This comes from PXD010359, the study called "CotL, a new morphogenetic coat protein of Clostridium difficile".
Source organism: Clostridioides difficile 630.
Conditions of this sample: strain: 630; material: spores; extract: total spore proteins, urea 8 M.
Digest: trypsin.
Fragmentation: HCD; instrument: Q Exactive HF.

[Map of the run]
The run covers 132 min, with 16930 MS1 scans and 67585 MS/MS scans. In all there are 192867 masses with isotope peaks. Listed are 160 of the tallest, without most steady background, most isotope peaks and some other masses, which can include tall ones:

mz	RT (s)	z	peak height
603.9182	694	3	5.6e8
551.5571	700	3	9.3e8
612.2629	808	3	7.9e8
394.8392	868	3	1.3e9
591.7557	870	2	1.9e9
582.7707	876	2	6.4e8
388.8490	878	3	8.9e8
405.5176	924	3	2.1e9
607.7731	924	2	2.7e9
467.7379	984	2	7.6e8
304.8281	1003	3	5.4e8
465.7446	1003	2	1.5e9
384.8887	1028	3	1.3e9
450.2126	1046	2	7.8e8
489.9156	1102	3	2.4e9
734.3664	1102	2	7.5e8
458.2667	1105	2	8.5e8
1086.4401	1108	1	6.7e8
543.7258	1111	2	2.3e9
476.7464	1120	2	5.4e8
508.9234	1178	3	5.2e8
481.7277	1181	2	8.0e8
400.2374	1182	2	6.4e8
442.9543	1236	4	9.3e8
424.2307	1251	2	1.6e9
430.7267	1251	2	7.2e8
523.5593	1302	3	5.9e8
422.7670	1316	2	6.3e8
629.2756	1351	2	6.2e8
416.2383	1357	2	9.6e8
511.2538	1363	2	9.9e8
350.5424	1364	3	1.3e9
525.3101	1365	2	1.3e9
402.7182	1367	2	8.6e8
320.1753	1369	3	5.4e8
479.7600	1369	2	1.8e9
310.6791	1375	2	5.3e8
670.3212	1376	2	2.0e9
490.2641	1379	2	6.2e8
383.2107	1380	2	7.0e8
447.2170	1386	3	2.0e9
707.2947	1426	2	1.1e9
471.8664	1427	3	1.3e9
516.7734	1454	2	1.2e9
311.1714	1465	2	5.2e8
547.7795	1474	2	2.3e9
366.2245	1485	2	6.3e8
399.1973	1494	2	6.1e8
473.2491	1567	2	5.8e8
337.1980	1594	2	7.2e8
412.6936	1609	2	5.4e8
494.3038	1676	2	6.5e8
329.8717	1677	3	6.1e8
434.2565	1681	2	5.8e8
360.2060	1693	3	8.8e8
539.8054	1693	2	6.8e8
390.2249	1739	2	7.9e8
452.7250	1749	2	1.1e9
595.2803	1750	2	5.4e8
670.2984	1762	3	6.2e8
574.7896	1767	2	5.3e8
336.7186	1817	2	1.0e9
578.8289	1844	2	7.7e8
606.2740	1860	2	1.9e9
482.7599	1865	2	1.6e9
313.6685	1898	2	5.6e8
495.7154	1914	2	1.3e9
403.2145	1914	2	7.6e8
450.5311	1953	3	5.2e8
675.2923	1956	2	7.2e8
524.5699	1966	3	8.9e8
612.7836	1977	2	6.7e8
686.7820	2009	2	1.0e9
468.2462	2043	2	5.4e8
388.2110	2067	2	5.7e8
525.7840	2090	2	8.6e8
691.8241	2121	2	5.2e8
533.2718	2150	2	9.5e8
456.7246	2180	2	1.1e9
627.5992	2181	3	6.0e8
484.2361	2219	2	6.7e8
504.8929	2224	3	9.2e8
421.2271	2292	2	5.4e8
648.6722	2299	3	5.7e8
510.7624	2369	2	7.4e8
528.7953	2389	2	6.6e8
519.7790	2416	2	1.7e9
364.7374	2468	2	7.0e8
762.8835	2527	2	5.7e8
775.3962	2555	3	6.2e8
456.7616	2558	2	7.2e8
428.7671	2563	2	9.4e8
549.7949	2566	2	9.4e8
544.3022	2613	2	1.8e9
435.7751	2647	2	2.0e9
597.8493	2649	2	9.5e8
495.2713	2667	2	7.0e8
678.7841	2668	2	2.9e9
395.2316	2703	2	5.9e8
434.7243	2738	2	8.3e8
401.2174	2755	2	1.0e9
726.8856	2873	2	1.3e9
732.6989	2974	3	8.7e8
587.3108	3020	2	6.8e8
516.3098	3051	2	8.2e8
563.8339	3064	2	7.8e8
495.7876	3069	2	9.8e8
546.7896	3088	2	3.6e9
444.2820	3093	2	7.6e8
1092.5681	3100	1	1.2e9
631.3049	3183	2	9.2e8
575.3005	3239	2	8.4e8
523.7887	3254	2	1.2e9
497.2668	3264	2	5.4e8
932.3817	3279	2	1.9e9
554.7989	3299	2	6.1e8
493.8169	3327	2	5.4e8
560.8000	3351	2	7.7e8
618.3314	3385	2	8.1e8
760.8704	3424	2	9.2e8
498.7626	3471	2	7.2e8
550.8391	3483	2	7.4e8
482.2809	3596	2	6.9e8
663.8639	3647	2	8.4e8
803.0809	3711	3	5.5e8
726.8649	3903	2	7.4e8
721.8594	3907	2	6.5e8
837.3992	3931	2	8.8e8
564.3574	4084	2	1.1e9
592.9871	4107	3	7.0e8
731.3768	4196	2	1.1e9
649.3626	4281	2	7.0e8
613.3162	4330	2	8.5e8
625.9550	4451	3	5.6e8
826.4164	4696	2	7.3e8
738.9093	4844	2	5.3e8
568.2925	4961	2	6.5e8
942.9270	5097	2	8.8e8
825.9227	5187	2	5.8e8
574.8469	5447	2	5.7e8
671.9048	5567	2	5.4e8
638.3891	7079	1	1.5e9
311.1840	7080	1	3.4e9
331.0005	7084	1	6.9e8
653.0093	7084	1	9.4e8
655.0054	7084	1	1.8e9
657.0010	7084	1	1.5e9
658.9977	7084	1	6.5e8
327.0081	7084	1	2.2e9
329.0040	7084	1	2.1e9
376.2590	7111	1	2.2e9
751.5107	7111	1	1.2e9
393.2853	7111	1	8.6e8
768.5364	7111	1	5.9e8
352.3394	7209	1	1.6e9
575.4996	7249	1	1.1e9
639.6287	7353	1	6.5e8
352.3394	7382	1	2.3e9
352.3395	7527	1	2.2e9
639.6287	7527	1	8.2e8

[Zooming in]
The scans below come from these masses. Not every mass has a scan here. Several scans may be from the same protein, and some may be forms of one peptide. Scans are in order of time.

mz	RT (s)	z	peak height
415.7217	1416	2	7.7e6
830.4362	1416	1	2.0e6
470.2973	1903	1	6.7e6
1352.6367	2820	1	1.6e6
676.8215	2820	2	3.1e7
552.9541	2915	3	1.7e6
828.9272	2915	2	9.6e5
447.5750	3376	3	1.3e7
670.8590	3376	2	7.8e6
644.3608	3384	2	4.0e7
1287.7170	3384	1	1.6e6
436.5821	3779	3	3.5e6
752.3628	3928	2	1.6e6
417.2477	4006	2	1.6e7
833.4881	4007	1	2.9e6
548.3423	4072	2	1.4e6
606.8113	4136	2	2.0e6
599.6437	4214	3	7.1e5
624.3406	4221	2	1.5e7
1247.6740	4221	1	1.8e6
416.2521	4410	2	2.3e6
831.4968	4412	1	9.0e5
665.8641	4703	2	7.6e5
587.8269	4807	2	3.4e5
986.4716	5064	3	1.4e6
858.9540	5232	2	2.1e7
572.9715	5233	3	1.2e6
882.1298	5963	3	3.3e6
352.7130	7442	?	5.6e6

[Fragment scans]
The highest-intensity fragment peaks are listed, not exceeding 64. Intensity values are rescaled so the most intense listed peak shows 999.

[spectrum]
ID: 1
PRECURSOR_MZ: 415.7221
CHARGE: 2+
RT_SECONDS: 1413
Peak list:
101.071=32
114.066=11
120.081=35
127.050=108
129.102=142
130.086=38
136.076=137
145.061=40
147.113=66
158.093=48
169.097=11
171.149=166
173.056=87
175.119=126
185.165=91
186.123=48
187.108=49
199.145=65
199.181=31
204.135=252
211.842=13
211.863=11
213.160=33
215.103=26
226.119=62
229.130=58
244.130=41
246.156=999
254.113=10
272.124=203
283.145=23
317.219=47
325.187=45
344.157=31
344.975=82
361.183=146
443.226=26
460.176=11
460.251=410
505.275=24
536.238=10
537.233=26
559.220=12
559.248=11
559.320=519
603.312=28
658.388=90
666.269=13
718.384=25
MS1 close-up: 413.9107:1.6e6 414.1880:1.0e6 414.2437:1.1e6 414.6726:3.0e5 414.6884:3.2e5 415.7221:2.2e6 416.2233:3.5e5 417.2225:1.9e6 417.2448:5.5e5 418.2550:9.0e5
Interpretation: GDVVVDAR, probability 0.99
Source protein: Beta sliding clamp (dnaN, Q18C88)
Ion assignments:
- 175.12: y1
- 246.16: y2
- 361.18: y3
- 460.25: y4
- 559.32: y5
- 658.39: y6
- 173.06: b2
- 272.12: b3
- 158.09: y1-NH3
- 229.13: y2-NH3
- 344.16: y3-NH3
- 443.23: y4-NH3
- 254.11: b3-H2O
- 145.06: a2
- 244.13: a3
- 171.15: int. VV-CO
- 187.11: int. DV-CO
- 199.15: int. VV
- 215.10: int. DV

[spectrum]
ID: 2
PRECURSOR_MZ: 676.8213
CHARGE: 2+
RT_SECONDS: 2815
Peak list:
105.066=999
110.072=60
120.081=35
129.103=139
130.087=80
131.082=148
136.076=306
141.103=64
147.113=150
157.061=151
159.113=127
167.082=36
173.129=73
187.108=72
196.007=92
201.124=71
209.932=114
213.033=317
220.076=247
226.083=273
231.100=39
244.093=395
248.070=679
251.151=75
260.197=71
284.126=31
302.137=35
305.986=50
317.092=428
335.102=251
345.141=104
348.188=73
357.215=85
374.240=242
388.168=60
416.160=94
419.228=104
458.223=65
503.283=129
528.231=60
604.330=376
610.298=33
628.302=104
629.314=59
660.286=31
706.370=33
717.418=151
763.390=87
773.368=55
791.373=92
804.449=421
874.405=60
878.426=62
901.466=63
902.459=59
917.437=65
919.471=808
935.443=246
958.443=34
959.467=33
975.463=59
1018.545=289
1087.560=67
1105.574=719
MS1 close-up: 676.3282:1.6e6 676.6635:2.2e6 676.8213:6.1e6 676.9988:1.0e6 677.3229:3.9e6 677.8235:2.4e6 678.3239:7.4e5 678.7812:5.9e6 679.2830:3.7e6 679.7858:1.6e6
Interpretation: SC[Carbamidomethyl]SVDSLTENIK, probability 0.99
Source protein: Beta sliding clamp (dnaN, Q18C88)
Ion assignments:
- 147.11: y1
- 260.20: y2
- 374.24: y3
- 503.28: y4
- 604.33: y5
- 717.42: y6
- 804.45: y7
- 919.47: y8
- 1018.55: y9
- 1105.57: y10
- 248.07: b2
- 335.10: b3
- 129.10: y1-H2O
- 130.09: y1-NH3
- 357.22: y3-NH3
- 901.47: y8-H2O
- 1087.56: y10-H2O
- 317.09: b3-H2O
- 416.16: b4-H2O
- 220.08: a2
- 159.11: int. SV-CO
- 173.13: int. SL-CO
- 187.11: int. SV
- 201.12: int. SL
- 226.08: int. EN-H2O
- 231.10: int. TE
- 244.09: int. EN
- 284.13: int. SVD-H2O
- 302.14: int. SVD
- 345.14: int. TEN
- 458.22: int. LTEN

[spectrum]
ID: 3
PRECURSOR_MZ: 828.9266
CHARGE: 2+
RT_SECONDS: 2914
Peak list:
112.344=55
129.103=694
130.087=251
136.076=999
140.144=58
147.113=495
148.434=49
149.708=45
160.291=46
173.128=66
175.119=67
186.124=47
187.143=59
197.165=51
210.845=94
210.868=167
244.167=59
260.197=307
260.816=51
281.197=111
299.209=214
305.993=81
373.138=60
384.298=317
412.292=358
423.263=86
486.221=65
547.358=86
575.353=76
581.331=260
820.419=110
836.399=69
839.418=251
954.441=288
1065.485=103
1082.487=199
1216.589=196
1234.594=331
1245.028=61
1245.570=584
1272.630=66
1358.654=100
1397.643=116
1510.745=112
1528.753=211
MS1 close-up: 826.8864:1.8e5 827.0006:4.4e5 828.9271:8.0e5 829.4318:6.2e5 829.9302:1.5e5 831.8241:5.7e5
Interpretation: KGLIYQDEEGTYLK, probability 0.99
Source protein: S1 rna binding domain protein (CD630_10080, Q18AK5)
Ion assignments:
- 147.11: y1
- 260.20: y2
- 423.26: y3
- 581.33: y5
- 839.42: y7
- 954.44: y8
- 1082.49: y9
- 1245.57: y10
- 1358.65: y11
- 1528.75: y13
- 186.12: b2
- 299.21: b3
- 412.29: b4
- 575.35: b5
- 1234.59: b11
- 1397.64: b12
- 1510.75: b13
- 129.10: y1-H2O
- 130.09: y1-NH3
- 1065.49: y9-NH3
- 281.20: b3-H2O
- 1216.59: b11-H2O
- 384.30: a4
- 547.36: a5
- 820.42: parent-NH3++
- 373.14: int. QDE
- 136.08: imm Y

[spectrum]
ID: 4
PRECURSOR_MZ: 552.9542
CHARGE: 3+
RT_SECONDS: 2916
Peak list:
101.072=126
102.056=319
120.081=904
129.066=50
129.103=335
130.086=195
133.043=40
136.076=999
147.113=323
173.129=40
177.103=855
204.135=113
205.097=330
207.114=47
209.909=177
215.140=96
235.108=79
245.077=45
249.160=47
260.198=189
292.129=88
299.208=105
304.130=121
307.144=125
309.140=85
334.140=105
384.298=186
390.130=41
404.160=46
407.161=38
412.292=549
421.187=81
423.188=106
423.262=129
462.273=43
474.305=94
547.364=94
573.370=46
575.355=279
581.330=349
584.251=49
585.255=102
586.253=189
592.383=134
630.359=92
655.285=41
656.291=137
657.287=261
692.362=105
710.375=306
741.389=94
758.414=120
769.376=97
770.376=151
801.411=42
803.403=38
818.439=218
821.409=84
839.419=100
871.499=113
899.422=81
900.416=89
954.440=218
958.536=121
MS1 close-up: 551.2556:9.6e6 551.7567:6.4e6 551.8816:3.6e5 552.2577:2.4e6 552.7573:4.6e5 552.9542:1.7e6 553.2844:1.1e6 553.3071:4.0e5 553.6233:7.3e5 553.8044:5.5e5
Same neutral mass as scan 3, in a different charge state and at about the same time. Shared peaks include scan 3's b4, b5, y1, y2, y3, y5, y7 and y8.
Interpretation: KGLIYQDEEGTYLK, probability 0.99
Source protein: S1 rna binding domain protein (CD630_10080, Q18AK5)
Ion assignments:
- 147.11: y1
- 260.20: y2
- 423.26: y3
- 581.33: y5
- 710.38: y6
- 839.42: y7
- 954.44: y8
- 299.21: b3
- 412.29: b4
- 575.36: b5
- 818.44: b7
- 129.10: y1-H2O
- 130.09: y1-NH3
- 692.36: y6-H2O
- 821.41: y7-H2O
- 801.41: b7-NH3
- 384.30: a4
- 547.36: a5
- 101.07: imm Q
- 102.06: imm E
- 136.08: imm Y
Likely co-fragmented peptide: FSLQQNALGK [z=2] - y2 204.14, b2 235.11, y6 630.36, y7 758.41, y8 871.50, y9 958.54

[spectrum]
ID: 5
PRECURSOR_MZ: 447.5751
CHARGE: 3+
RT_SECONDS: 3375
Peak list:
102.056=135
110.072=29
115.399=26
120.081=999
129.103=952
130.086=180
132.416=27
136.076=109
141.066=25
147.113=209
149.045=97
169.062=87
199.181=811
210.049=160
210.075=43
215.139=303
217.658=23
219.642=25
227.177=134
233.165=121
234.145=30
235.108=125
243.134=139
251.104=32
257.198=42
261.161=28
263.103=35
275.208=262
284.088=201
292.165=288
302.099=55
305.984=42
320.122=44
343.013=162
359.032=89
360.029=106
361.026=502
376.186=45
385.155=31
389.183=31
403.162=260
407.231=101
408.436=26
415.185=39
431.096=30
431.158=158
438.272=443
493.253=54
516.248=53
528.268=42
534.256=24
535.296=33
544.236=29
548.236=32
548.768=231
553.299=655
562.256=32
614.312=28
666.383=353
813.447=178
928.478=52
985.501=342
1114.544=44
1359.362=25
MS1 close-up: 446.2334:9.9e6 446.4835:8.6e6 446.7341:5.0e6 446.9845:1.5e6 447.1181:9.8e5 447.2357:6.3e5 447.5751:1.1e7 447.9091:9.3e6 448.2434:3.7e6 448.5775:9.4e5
Interpretation: LLEGDFIDYKK, probability 0.99
Source protein: Beta sliding clamp (dnaN, Q18C88)
Ion assignments:
- 147.11: y1
- 275.21: y2
- 438.27: y3
- 219.64: y3++
- 553.30: y4
- 666.38: y5
- 813.45: y6
- 407.23: y6++
- 928.48: y7
- 985.50: y8
- 493.25: y8++
- 1114.54: y9
- 614.31: y10++
- 227.18: b2
- 528.27: b5
- 129.10: y1-H2O
- 130.09: y1-NH3
- 257.20: y2-H2O
- 548.77: y9-H2O++
- 199.18: a2
- 215.14: int. LE-CO
- 233.17: int. FI-CO
- 235.11: int. DF-CO
- 243.13: int. LE
- 261.16: int. FI
- 263.10: int. DF
- 284.09: int. EGD-H2O
- 292.17: int. YK
- 302.10: int. EGD
- 320.12: int. GDF
- 376.19: int. DFI
- 415.19: int. LEGD
- 102.06: imm E
- 120.08: imm F
- 136.08: imm Y

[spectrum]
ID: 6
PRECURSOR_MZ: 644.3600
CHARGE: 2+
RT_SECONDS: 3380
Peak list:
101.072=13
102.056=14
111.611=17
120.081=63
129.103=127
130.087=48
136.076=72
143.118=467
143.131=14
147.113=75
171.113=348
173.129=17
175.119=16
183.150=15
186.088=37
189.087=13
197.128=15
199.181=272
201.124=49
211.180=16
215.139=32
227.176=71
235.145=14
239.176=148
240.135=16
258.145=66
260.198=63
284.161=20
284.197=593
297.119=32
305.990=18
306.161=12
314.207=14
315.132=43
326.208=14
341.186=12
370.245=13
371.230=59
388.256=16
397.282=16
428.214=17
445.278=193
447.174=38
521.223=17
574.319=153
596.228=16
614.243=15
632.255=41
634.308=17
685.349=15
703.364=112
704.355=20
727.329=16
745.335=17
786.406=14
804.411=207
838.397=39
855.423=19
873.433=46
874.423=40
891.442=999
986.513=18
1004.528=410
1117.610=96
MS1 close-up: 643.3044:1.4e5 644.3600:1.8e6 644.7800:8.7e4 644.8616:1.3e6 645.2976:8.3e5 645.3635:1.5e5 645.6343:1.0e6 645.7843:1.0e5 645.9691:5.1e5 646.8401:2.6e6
Interpretation: GILISTEEGQLK, probability 0.99
Source protein: Beta sliding clamp (dnaN, Q18C88)
Ion assignments:
- 147.11: y1
- 260.20: y2
- 388.26: y3
- 445.28: y4
- 574.32: y5
- 703.36: y6
- 804.41: y7
- 891.44: y8
- 1004.53: y9
- 1117.61: y10
- 171.11: b2
- 284.20: b3
- 397.28: b4
- 129.10: y1-H2O
- 130.09: y1-NH3
- 370.25: y3-H2O
- 371.23: y3-NH3
- 685.35: y6-H2O
- 786.41: y7-H2O
- 873.43: y8-H2O
- 874.42: y8-NH3
- 986.51: y9-H2O
- 143.12: a2
- 173.13: int. IS-CO
- 186.09: int. GQ
- 189.09: int. ST
- 199.18: int. IL-CO
- 201.12: int. IS
- 227.18: int. IL
- 297.12: int. EGQ-H2O
- 314.21: int. LIS
- 315.13: int. EGQ
- 428.21: int. EGQL
- 447.17: int. STEE
- 101.07: imm Q
- 102.06: imm E

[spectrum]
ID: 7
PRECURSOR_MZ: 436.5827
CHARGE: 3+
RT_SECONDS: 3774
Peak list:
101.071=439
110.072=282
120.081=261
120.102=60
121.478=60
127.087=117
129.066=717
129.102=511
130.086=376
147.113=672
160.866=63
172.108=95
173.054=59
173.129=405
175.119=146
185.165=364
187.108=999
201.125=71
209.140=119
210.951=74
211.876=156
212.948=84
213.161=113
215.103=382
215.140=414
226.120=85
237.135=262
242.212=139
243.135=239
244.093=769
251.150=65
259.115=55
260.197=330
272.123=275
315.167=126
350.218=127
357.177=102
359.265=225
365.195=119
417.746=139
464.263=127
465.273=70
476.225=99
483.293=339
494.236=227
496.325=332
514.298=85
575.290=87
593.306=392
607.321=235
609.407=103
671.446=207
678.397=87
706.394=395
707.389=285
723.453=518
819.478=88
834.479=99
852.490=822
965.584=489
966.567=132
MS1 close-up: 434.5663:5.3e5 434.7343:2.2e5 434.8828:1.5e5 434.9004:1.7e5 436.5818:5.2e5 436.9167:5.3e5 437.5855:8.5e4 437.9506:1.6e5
Interpretation: AGDVLENLHVIK, probability 0.99
Source protein: S1 rna binding domain protein (CD630_10080, Q18AK5)
Ion assignments:
- 147.11: y1
- 260.20: y2
- 359.27: y3
- 496.33: y4
- 609.41: y5
- 723.45: y6
- 852.49: y7
- 965.58: y8
- 483.29: y8++
- 129.07: b2
- 244.09: b3
- 129.10: y1-H2O
- 130.09: y1-NH3
- 834.48: y7-H2O
- 417.75: y7-H2O++
- 101.07: a2
- 185.17: int. VL-CO
- 187.11: int. DV-CO
- 209.14: int. HV-CO
- 213.16: int. VL
- 215.10: int. DV
- 215.14: int. LE-CO
- 237.14: int. HV
- 243.14: int. LE
- 251.15: int. LH
- 272.12: int. GDV
- 350.22: int. LHV
- 357.18: int. LEN
- 365.20: int. NLH
- 464.26: int. NLHV
- 494.24: int. ENLH
- 110.07: imm H

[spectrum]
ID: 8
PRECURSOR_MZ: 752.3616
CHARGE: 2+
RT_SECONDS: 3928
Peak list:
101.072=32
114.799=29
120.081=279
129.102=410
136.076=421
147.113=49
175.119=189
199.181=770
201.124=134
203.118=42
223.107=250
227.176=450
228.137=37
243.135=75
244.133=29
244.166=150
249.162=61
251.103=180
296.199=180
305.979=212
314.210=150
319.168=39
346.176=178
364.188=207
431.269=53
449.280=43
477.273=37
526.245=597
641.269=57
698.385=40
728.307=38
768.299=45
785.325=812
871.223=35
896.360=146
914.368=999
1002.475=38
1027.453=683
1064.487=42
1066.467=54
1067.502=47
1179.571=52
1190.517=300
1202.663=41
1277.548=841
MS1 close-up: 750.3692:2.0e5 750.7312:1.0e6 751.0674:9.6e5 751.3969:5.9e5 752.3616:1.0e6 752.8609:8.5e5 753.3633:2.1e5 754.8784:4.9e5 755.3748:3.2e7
Interpretation: ILSYLEGSDGYMR, probability 0.99
Source protein: S1 rna binding domain protein (CD630_10080, Q18AK5)
Ion assignments:
- 175.12: y1
- 526.25: y4
- 641.27: y5
- 728.31: y6
- 785.33: y7
- 914.37: y8
- 1027.45: y9
- 1190.52: y10
- 1277.55: y11
- 227.18: b2
- 314.21: b3
- 477.27: b4
- 768.30: y7-NH3
- 896.36: y8-H2O
- 296.20: b3-H2O
- 199.18: a2
- 449.28: a4
- 201.12: int. LS
- 223.11: int. SY-CO
- 243.14: int. LE
- 251.10: int. SY
- 346.18: int. LSY-H2O
- 364.19: int. LSY
- 136.08: imm Y

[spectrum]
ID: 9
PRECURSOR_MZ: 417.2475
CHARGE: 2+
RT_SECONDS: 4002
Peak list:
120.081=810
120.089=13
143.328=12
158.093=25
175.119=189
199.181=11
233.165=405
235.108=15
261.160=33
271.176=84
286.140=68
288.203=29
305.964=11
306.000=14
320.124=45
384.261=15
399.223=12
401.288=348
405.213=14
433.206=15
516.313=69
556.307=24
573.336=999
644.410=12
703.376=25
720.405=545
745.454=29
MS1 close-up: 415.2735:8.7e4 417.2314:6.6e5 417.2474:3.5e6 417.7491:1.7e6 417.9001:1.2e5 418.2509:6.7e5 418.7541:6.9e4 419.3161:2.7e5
Interpretation: LFGDIIR, probability 0.99
Source protein: Beta sliding clamp (dnaN, Q18C88)
Ion assignments:
- 175.12: y1
- 288.20: y2
- 401.29: y3
- 516.31: y4
- 573.34: y5
- 720.41: y6
- 261.16: b2
- 433.21: b4
- 158.09: y1-NH3
- 271.18: y2-NH3
- 384.26: y3-NH3
- 556.31: y5-NH3
- 703.38: y6-NH3
- 233.17: a2
- 405.21: a4
- 286.14: int. GDI
- 320.12: int. FGD
- 399.22: int. GDII
- 120.08: imm F

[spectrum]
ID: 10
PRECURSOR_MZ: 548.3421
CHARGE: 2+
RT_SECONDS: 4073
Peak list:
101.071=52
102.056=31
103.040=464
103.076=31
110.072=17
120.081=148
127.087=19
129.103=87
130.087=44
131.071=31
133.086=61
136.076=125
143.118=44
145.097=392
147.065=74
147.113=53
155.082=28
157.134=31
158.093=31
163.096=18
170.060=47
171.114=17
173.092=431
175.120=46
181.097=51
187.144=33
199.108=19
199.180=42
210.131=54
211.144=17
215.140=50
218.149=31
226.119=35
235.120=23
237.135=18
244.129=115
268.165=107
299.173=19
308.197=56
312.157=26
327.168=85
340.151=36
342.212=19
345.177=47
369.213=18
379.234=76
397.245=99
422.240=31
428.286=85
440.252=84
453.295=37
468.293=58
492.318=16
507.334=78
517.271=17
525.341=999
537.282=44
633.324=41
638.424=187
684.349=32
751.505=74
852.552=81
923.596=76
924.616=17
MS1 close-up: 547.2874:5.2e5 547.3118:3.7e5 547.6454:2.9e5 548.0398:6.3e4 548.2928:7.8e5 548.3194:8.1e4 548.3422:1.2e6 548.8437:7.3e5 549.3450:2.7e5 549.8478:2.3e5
Interpretation: TAATLIPPLAK, probability 0.99
Source protein: S1 rna binding domain protein (CD630_10080, Q18AK5)
Ion assignments:
- 147.11: y1
- 218.15: y2
- 428.29: y4
- 525.34: y5
- 638.42: y6
- 751.51: y7
- 852.55: y8
- 923.60: y9
- 173.09: b2
- 244.13: b3
- 345.18: b4
- 129.10: y1-H2O
- 130.09: y1-NH3
- 453.30: y9-H2O++
- 155.08: b2-H2O
- 226.12: b3-H2O
- 327.17: b4-H2O
- 440.25: b5-H2O
- 145.10: a2
- 187.14: int. TL-CO
- 211.14: int. IP
- 215.14: int. TL
- 308.20: int. IPP
- 379.23: int. PPLA

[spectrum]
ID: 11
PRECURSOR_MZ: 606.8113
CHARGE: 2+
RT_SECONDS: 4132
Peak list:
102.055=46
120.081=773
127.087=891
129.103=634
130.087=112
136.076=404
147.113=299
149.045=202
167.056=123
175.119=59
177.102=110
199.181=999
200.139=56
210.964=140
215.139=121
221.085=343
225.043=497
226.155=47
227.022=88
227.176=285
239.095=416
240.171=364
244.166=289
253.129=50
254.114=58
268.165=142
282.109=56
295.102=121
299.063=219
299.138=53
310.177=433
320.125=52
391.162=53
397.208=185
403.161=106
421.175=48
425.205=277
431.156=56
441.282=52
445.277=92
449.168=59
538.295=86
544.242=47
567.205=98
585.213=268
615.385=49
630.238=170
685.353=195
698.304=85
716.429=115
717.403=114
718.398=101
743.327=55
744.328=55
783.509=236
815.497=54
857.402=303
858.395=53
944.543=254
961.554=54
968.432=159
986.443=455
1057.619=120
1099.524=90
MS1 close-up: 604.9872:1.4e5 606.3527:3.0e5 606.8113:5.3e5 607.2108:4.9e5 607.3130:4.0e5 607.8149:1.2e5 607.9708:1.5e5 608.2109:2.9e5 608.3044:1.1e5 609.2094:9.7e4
Against scan 5, the neutral mass is about 128.10 Da lighter. Shared peaks include that scan's b2 and y1. Moved by the same mass: scan 5's y3 to 310.18 (y2 here), y4 to 425.21 (y3 here), y5 to 538.30 (y4 here), y6 to 685.35 (y5 here), y8 to 857.40 (y7 here).
Interpretation: LLEGDFIDYK, probability 0.99
Source protein: Beta sliding clamp (dnaN, Q18C88)
Ion assignments:
- 147.11: y1
- 310.18: y2
- 425.21: y3
- 538.30: y4
- 685.35: y5
- 857.40: y7
- 986.44: y8
- 1099.52: y9
- 227.18: b2
- 129.10: y1-H2O
- 130.09: y1-NH3
- 968.43: y8-H2O
- 199.18: a2
- 320.13: int. GDF
- 449.17: int. EGDF
- 102.06: imm E
- 120.08: imm F
- 136.08: imm Y

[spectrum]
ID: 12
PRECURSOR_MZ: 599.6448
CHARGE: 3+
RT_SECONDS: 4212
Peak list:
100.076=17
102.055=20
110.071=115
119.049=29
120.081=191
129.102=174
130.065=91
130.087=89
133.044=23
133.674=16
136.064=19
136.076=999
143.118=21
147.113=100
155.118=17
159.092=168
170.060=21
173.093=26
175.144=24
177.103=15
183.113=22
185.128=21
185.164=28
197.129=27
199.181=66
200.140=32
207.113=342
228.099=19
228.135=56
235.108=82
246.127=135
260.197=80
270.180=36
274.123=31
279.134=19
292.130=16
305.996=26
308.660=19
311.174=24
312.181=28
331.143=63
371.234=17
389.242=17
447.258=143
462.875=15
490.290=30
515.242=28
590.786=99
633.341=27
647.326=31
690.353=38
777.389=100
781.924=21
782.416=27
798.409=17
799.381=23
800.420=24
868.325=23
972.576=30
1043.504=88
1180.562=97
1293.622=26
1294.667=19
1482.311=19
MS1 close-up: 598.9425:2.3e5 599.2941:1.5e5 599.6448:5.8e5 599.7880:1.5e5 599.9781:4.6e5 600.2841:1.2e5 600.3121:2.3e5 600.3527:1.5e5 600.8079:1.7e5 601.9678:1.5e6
Interpretation: YAGVILHNEYFTELK, probability 0.99
Source protein: S1 rna binding domain protein (CD630_10080, Q18AK5)
Ion assignments:
- 147.11: y1
- 260.20: y2
- 389.24: y3
- 490.29: y4
- 800.42: y6
- 1043.50: y8
- 1180.56: y9
- 590.79: y9++
- 647.33: y10++
- 235.11: b2
- 292.13: b3
- 129.10: y1-H2O
- 130.09: y1-NH3
- 782.42: y6-H2O
- 207.11: a2
- 228.14: int. AGV
- 270.18: int. GVI
- 102.06: imm E
- 110.07: imm H
- 120.08: imm F
- 136.08: imm Y

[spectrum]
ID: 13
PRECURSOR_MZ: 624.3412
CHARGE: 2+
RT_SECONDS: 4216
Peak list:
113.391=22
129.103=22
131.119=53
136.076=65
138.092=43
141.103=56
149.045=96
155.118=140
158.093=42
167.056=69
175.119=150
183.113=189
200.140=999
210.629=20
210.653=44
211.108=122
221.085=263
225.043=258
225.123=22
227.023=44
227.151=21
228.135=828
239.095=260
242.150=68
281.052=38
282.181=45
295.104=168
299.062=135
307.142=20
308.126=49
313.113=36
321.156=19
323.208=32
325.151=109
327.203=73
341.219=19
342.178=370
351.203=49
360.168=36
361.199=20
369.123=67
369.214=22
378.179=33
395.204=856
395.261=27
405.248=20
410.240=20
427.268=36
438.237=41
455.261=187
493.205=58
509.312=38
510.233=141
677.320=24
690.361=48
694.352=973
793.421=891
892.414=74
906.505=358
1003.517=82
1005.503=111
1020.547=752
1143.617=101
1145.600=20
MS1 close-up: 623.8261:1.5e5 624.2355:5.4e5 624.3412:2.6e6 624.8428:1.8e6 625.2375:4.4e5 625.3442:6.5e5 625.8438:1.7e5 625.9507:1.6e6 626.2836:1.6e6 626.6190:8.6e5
Interpretation: NLNLVAIDGYR, probability 0.99
Source protein: Beta sliding clamp (dnaN, Q18C88)
Ion assignments:
- 175.12: y1
- 395.20: y3
- 510.23: y4
- 694.35: y6
- 793.42: y7
- 906.51: y8
- 1020.55: y9
- 228.14: b2
- 342.18: b3
- 455.26: b4
- 158.09: y1-NH3
- 321.16: y2-NH3
- 378.18: y3-NH3
- 493.21: y4-NH3
- 677.32: y6-NH3
- 1003.52: y9-NH3
- 211.11: b2-NH3
- 325.15: b3-NH3
- 438.24: b4-NH3
- 200.14: a2
- 427.27: a4
- 327.20: int. NLV
- 341.22: int. LNL
- 136.08: imm Y

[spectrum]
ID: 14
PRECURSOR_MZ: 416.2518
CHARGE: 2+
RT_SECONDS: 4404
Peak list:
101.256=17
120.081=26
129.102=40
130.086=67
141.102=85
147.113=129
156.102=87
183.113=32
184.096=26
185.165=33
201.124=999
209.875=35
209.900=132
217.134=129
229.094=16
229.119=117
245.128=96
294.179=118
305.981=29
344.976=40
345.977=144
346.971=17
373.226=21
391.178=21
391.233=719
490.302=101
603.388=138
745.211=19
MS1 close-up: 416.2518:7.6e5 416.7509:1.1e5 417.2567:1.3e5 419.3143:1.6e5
Interpretation: DILVPFK, probability 0.95
Source protein: S1 rna binding domain protein (CD630_10080, Q18AK5)
Ion assignments:
- 147.11: y1
- 294.18: y2
- 391.23: y3
- 490.30: y4
- 603.39: y5
- 229.12: b2
- 129.10: y1-H2O
- 130.09: y1-NH3
- 201.12: a2
- 217.13: int. PF-CO
- 245.13: int. PF
- 120.08: imm F

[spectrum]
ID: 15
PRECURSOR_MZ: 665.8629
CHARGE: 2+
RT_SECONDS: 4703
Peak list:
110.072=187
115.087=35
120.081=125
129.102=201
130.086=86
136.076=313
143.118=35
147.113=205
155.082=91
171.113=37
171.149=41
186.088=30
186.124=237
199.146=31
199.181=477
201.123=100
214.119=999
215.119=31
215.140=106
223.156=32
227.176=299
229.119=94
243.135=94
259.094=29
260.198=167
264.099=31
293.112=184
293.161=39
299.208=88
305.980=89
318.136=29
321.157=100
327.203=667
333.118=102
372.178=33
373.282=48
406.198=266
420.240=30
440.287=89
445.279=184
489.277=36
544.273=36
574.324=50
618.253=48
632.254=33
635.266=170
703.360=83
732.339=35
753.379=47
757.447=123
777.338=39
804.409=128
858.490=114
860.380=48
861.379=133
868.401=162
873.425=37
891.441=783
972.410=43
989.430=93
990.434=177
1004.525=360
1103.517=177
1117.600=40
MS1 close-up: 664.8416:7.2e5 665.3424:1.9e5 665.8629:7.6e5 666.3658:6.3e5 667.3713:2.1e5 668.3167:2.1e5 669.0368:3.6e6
Against scan 6, the neutral mass is about 43.01 Da heavier. Recurring here: that scan's y2, y4, y5, y6, y7, y8, y9 and y10. Moved by the same mass: that scan's b2 to 214.12, b3 to 327.20, b4 to 440.29.
Interpretation: [Carbamyl]-GILISTEEGQLK, probability 0.85
Source protein: Beta sliding clamp (dnaN, Q18C88)
Ion assignments:
- 147.11: y1
- 260.20: y2
- 445.28: y4
- 574.32: y5
- 703.36: y6
- 804.41: y7
- 891.44: y8
- 1004.53: y9
- 1117.60: y10
- 214.12: b2
- 327.20: b3
- 440.29: b4
- 129.10: y1-H2O
- 130.09: y1-NH3
- 873.43: y8-H2O
- 186.12: a2
- 299.21: a3
- 186.09: int. GQ
- 199.18: int. IL-CO
- 201.12: int. IS
- 227.18: int. IL
- 259.09: int. EE

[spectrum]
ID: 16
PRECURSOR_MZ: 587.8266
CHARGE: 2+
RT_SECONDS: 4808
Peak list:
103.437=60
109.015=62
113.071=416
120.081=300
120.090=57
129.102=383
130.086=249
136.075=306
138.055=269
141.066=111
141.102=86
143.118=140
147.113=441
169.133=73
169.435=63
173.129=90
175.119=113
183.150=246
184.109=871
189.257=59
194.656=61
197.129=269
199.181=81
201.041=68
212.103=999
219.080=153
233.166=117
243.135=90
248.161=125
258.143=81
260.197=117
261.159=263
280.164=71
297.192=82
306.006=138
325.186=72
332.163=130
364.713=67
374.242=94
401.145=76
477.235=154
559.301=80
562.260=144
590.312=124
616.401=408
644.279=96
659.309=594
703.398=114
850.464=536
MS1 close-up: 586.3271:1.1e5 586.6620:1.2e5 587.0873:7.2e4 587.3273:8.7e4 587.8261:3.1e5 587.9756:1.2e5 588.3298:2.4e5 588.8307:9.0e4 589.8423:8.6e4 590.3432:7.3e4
Interpretation: [Delta:H(2)C(2)]-NAIFIINDTK, probability 0.85
Source protein: Beta sliding clamp (dnaN, Q18C88)
Ion assignments:
- 147.11: y1
- 248.16: y2
- 477.24: y4
- 590.31: y5
- 703.40: y6
- 850.46: y7
- 141.07: b1
- 212.10: b2
- 325.19: b3
- 129.10: y1-H2O
- 130.09: y1-NH3
- 113.07: a1
- 184.11: a2
- 297.19: a3
- 233.17: int. IF-CO
- 261.16: int. IF
- 374.24: int. IFI
- 120.08: imm F

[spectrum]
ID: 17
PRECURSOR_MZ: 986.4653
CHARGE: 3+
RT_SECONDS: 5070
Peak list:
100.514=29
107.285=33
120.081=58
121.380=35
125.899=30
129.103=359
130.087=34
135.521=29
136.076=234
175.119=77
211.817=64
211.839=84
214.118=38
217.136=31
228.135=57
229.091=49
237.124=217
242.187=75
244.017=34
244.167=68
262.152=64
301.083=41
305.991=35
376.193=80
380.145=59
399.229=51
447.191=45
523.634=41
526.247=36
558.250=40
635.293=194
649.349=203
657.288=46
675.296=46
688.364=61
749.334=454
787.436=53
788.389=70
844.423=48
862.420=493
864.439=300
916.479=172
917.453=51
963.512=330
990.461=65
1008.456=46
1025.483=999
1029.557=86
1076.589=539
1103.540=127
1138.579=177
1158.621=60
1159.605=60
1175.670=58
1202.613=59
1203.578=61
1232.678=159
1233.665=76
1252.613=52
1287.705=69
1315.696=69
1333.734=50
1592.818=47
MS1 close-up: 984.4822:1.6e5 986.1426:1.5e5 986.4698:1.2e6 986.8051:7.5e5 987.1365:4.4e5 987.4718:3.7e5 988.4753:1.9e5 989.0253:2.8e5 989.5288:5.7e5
Interpretation: KLPDSFVEIETDSEN[Deamidated]NIYINC[Carbamidomethyl]VNSR, probability 0.75; else KLPDSFVEIETDSENNIYINC[Carbamidomethyl]VNSR as its M+1 isotope, probability 0.10
Either deamidation, or the instrument picked a heavier isotope.
Source protein: Beta sliding clamp (dnaN, Q18C88)
Ion assignments (first sequence):
- 175.12: y1
- 262.15: y2
- 376.19: y3
- 635.29: y5
- 749.33: y6
- 862.42: y7
- 1025.48: y8
- 1138.58: y9
- 1252.61: y10
- 242.19: b2
- 688.36: b6
- 787.44: b7
- 916.48: b8
- 1029.56: b9
- 1008.46: y8-NH3
- 214.12: int. VN
- 228.14: int. NI
- 447.19: int. PDSF
- 675.30: int. PDSFVE
- 120.08: imm F
- 136.08: imm Y

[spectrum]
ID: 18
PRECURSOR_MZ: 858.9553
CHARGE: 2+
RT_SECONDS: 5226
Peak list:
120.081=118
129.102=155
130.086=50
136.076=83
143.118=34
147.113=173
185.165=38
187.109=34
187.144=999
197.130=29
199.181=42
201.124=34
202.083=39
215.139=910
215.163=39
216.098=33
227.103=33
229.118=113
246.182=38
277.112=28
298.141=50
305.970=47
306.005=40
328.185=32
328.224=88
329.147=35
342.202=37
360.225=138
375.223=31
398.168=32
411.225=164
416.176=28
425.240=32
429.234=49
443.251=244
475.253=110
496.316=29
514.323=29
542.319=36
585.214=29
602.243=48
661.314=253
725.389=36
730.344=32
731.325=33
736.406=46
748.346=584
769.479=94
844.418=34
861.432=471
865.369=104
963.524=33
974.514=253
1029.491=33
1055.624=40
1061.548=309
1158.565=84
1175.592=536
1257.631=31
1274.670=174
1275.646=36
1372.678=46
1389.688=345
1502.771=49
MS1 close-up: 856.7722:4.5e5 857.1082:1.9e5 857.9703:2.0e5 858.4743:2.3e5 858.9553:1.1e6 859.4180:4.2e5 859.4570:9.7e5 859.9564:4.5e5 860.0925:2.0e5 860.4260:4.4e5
Interpretation: TLIDVNSLLSGEDNVK, probability 0.99
Source protein: Beta sliding clamp (dnaN, Q18C88)
Ion assignments:
- 147.11: y1
- 246.18: y2
- 360.23: y3
- 475.25: y4
- 661.31: y6
- 748.35: y7
- 861.43: y8
- 974.51: y9
- 1061.55: y10
- 1175.59: y11
- 1274.67: y12
- 1389.69: y13
- 1502.77: y14
- 215.14: b2
- 328.22: b3
- 443.25: b4
- 542.32: b5
- 129.10: y1-H2O
- 130.09: y1-NH3
- 730.34: y7-H2O
- 731.33: y7-NH3
- 1158.57: y11-NH3
- 1257.63: y12-NH3
- 197.13: b2-H2O
- 425.24: b4-H2O
- 725.39: b7-H2O
- 187.14: a2
- 514.32: a5
- 201.12: int. SL
- 202.08: int. NS
- 229.12: int. ID
- 328.19: int. IDV
- 329.15: int. DVN
- 342.20: int. LID
- 416.18: int. DVNS

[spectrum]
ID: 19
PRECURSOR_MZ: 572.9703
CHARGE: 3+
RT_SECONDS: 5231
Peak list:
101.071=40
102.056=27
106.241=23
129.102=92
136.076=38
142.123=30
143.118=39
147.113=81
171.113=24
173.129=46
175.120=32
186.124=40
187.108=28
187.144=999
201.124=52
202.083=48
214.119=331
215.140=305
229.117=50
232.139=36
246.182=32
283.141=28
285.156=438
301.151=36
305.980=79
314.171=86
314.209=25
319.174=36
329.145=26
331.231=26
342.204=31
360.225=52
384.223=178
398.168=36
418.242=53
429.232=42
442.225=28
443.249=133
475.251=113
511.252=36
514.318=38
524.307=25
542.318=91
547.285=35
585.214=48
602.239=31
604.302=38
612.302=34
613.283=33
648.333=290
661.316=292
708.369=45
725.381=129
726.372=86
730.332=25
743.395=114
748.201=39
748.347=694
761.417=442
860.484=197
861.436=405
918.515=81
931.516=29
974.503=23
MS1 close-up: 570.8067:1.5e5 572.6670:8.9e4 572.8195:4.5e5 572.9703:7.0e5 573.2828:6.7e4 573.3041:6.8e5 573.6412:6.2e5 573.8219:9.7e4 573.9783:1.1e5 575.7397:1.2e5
Same neutral mass as scan 18, in a different charge state and at about the same time. The peaks in common include scan 18's y1, y2, y3, y4, y6, y7, y8 and y9.
Interpretation: TLIDVNSLLSGEDNVK, probability 0.99
Source protein: Beta sliding clamp (dnaN, Q18C88)
Ion assignments:
- 147.11: y1
- 246.18: y2
- 360.23: y3
- 475.25: y4
- 604.30: y5
- 661.32: y6
- 748.35: y7
- 861.44: y8
- 974.50: y9
- 215.14: b2
- 443.25: b4
- 542.32: b5
- 743.40: b7
- 129.10: y1-H2O
- 730.33: y7-H2O
- 524.31: b5-H2O
- 725.38: b7-H2O
- 726.37: b7-NH3
- 187.14: a2
- 173.13: int. SL-CO
- 186.12: int. VN-CO
- 201.12: int. SL
- 202.08: int. NS
- 214.12: int. VN
- 229.12: int. ID
- 283.14: int. VNS-H2O
- 301.15: int. VNS
- 314.21: int. SLL
- 329.15: int. DVN
- 342.20: int. LID
- 102.06: imm E

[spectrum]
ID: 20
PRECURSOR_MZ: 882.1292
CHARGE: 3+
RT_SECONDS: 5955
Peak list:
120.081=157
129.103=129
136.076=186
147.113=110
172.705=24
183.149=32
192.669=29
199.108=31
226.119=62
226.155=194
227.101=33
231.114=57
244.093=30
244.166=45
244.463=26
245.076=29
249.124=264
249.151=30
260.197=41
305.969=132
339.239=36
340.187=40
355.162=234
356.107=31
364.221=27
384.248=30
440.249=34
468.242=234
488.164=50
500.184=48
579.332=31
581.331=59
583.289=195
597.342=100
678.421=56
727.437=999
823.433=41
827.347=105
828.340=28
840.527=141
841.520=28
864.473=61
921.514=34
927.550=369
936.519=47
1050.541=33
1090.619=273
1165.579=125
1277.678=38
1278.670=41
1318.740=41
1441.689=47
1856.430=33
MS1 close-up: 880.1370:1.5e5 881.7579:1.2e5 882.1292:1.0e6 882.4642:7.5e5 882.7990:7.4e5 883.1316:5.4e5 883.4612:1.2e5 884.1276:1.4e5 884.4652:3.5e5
Interpretation: EFPKLPELNEEDLYSIPQEILK, probability 0.90
Source protein: Beta sliding clamp (dnaN, Q18C88)
Ion assignments:
- 147.11: y1
- 260.20: y2
- 727.44: y6
- 364.22: y6++
- 840.53: y7
- 927.55: y8
- 1090.62: y9
- 1318.74: y11
- 1441.69: b12
- 129.10: y1-H2O
- 597.34: b5-H2O
- 823.43: b7-H2O
- 936.52: b8-H2O
- 249.12: a2
- 199.11: int. PE-CO
- 226.12: int. PQ
- 226.16: int. PK
- 227.10: int. PE
- 244.09: int. NE
- 245.08: int. ED
- 339.24: int. PKL
- 340.19: int. LPE
- 355.16: int. PQE
- 488.16: int. NEED
- 581.33: int. PQEIL
- 678.42: int. PKLPEL
- 120.08: imm F
- 136.08: imm Y

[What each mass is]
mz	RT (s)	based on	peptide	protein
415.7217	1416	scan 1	GDVVVDAR	dnaN
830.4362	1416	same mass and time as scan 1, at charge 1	GDVVVDAR	dnaN
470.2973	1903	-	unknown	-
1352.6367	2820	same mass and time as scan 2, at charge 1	SC[Carbamidomethyl]SVDSLTENIK	dnaN
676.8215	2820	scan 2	SC[Carbamidomethyl]SVDSLTENIK	dnaN
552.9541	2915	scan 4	KGLIYQDEEGTYLK	S1 rna binding domain protein (Q18AK5)
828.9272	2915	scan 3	KGLIYQDEEGTYLK	S1 rna binding domain protein (Q18AK5)
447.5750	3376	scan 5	LLEGDFIDYKK	dnaN
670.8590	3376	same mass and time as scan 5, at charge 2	LLEGDFIDYKK	dnaN
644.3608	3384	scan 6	GILISTEEGQLK	dnaN
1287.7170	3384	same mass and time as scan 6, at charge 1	GILISTEEGQLK	dnaN
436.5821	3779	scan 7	AGDVLENLHVIK	S1 rna binding domain protein (Q18AK5)
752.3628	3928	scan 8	ILSYLEGSDGYMR	S1 rna binding domain protein (Q18AK5)
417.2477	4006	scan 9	LFGDIIR	dnaN
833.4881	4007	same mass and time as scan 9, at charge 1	LFGDIIR	dnaN
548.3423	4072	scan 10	TAATLIPPLAK	S1 rna binding domain protein (Q18AK5)
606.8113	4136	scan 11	LLEGDFIDYK	dnaN
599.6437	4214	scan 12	YAGVILHNEYFTELK	S1 rna binding domain protein (Q18AK5)
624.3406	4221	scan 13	NLNLVAIDGYR	dnaN
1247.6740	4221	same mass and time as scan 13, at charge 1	NLNLVAIDGYR	dnaN
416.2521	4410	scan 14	DILVPFK	S1 rna binding domain protein (Q18AK5)
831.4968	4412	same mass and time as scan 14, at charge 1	DILVPFK	S1 rna binding domain protein (Q18AK5)
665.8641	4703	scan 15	[Carbamyl]-GILISTEEGQLK	dnaN
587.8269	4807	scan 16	[Delta:H(2)C(2)]-NAIFIINDTK	dnaN
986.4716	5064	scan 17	KLPDSFVEIETDSEN[Deamidated]NIYINC[Carbamidomethyl]VNSR (uncertain)	dnaN
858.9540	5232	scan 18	TLIDVNSLLSGEDNVK	dnaN
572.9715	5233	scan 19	TLIDVNSLLSGEDNVK	dnaN
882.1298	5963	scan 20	EFPKLPELNEEDLYSIPQEILK	dnaN
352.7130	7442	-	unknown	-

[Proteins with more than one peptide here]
- Scans 1, 2, 5, 6, 9, 11, 13, 15, 16, 17, 18, 19 and 20: 11 peptides of Beta sliding clamp (dnaN, Q18C88). These scans cover residues 32-43, 65-104, 114-135, 165-175, 180-191, 198-213, 220-229 and 234-244 of its 368 residues.
- Scans 3, 4, 7, 8, 10, 12 and 14: 6 peptides of S1 rna binding domain protein (CD630_10080, Q18AK5). These scans cover residues 63-73, 99-105, 172-198, 224-236 and 267-280 of its 280 residues.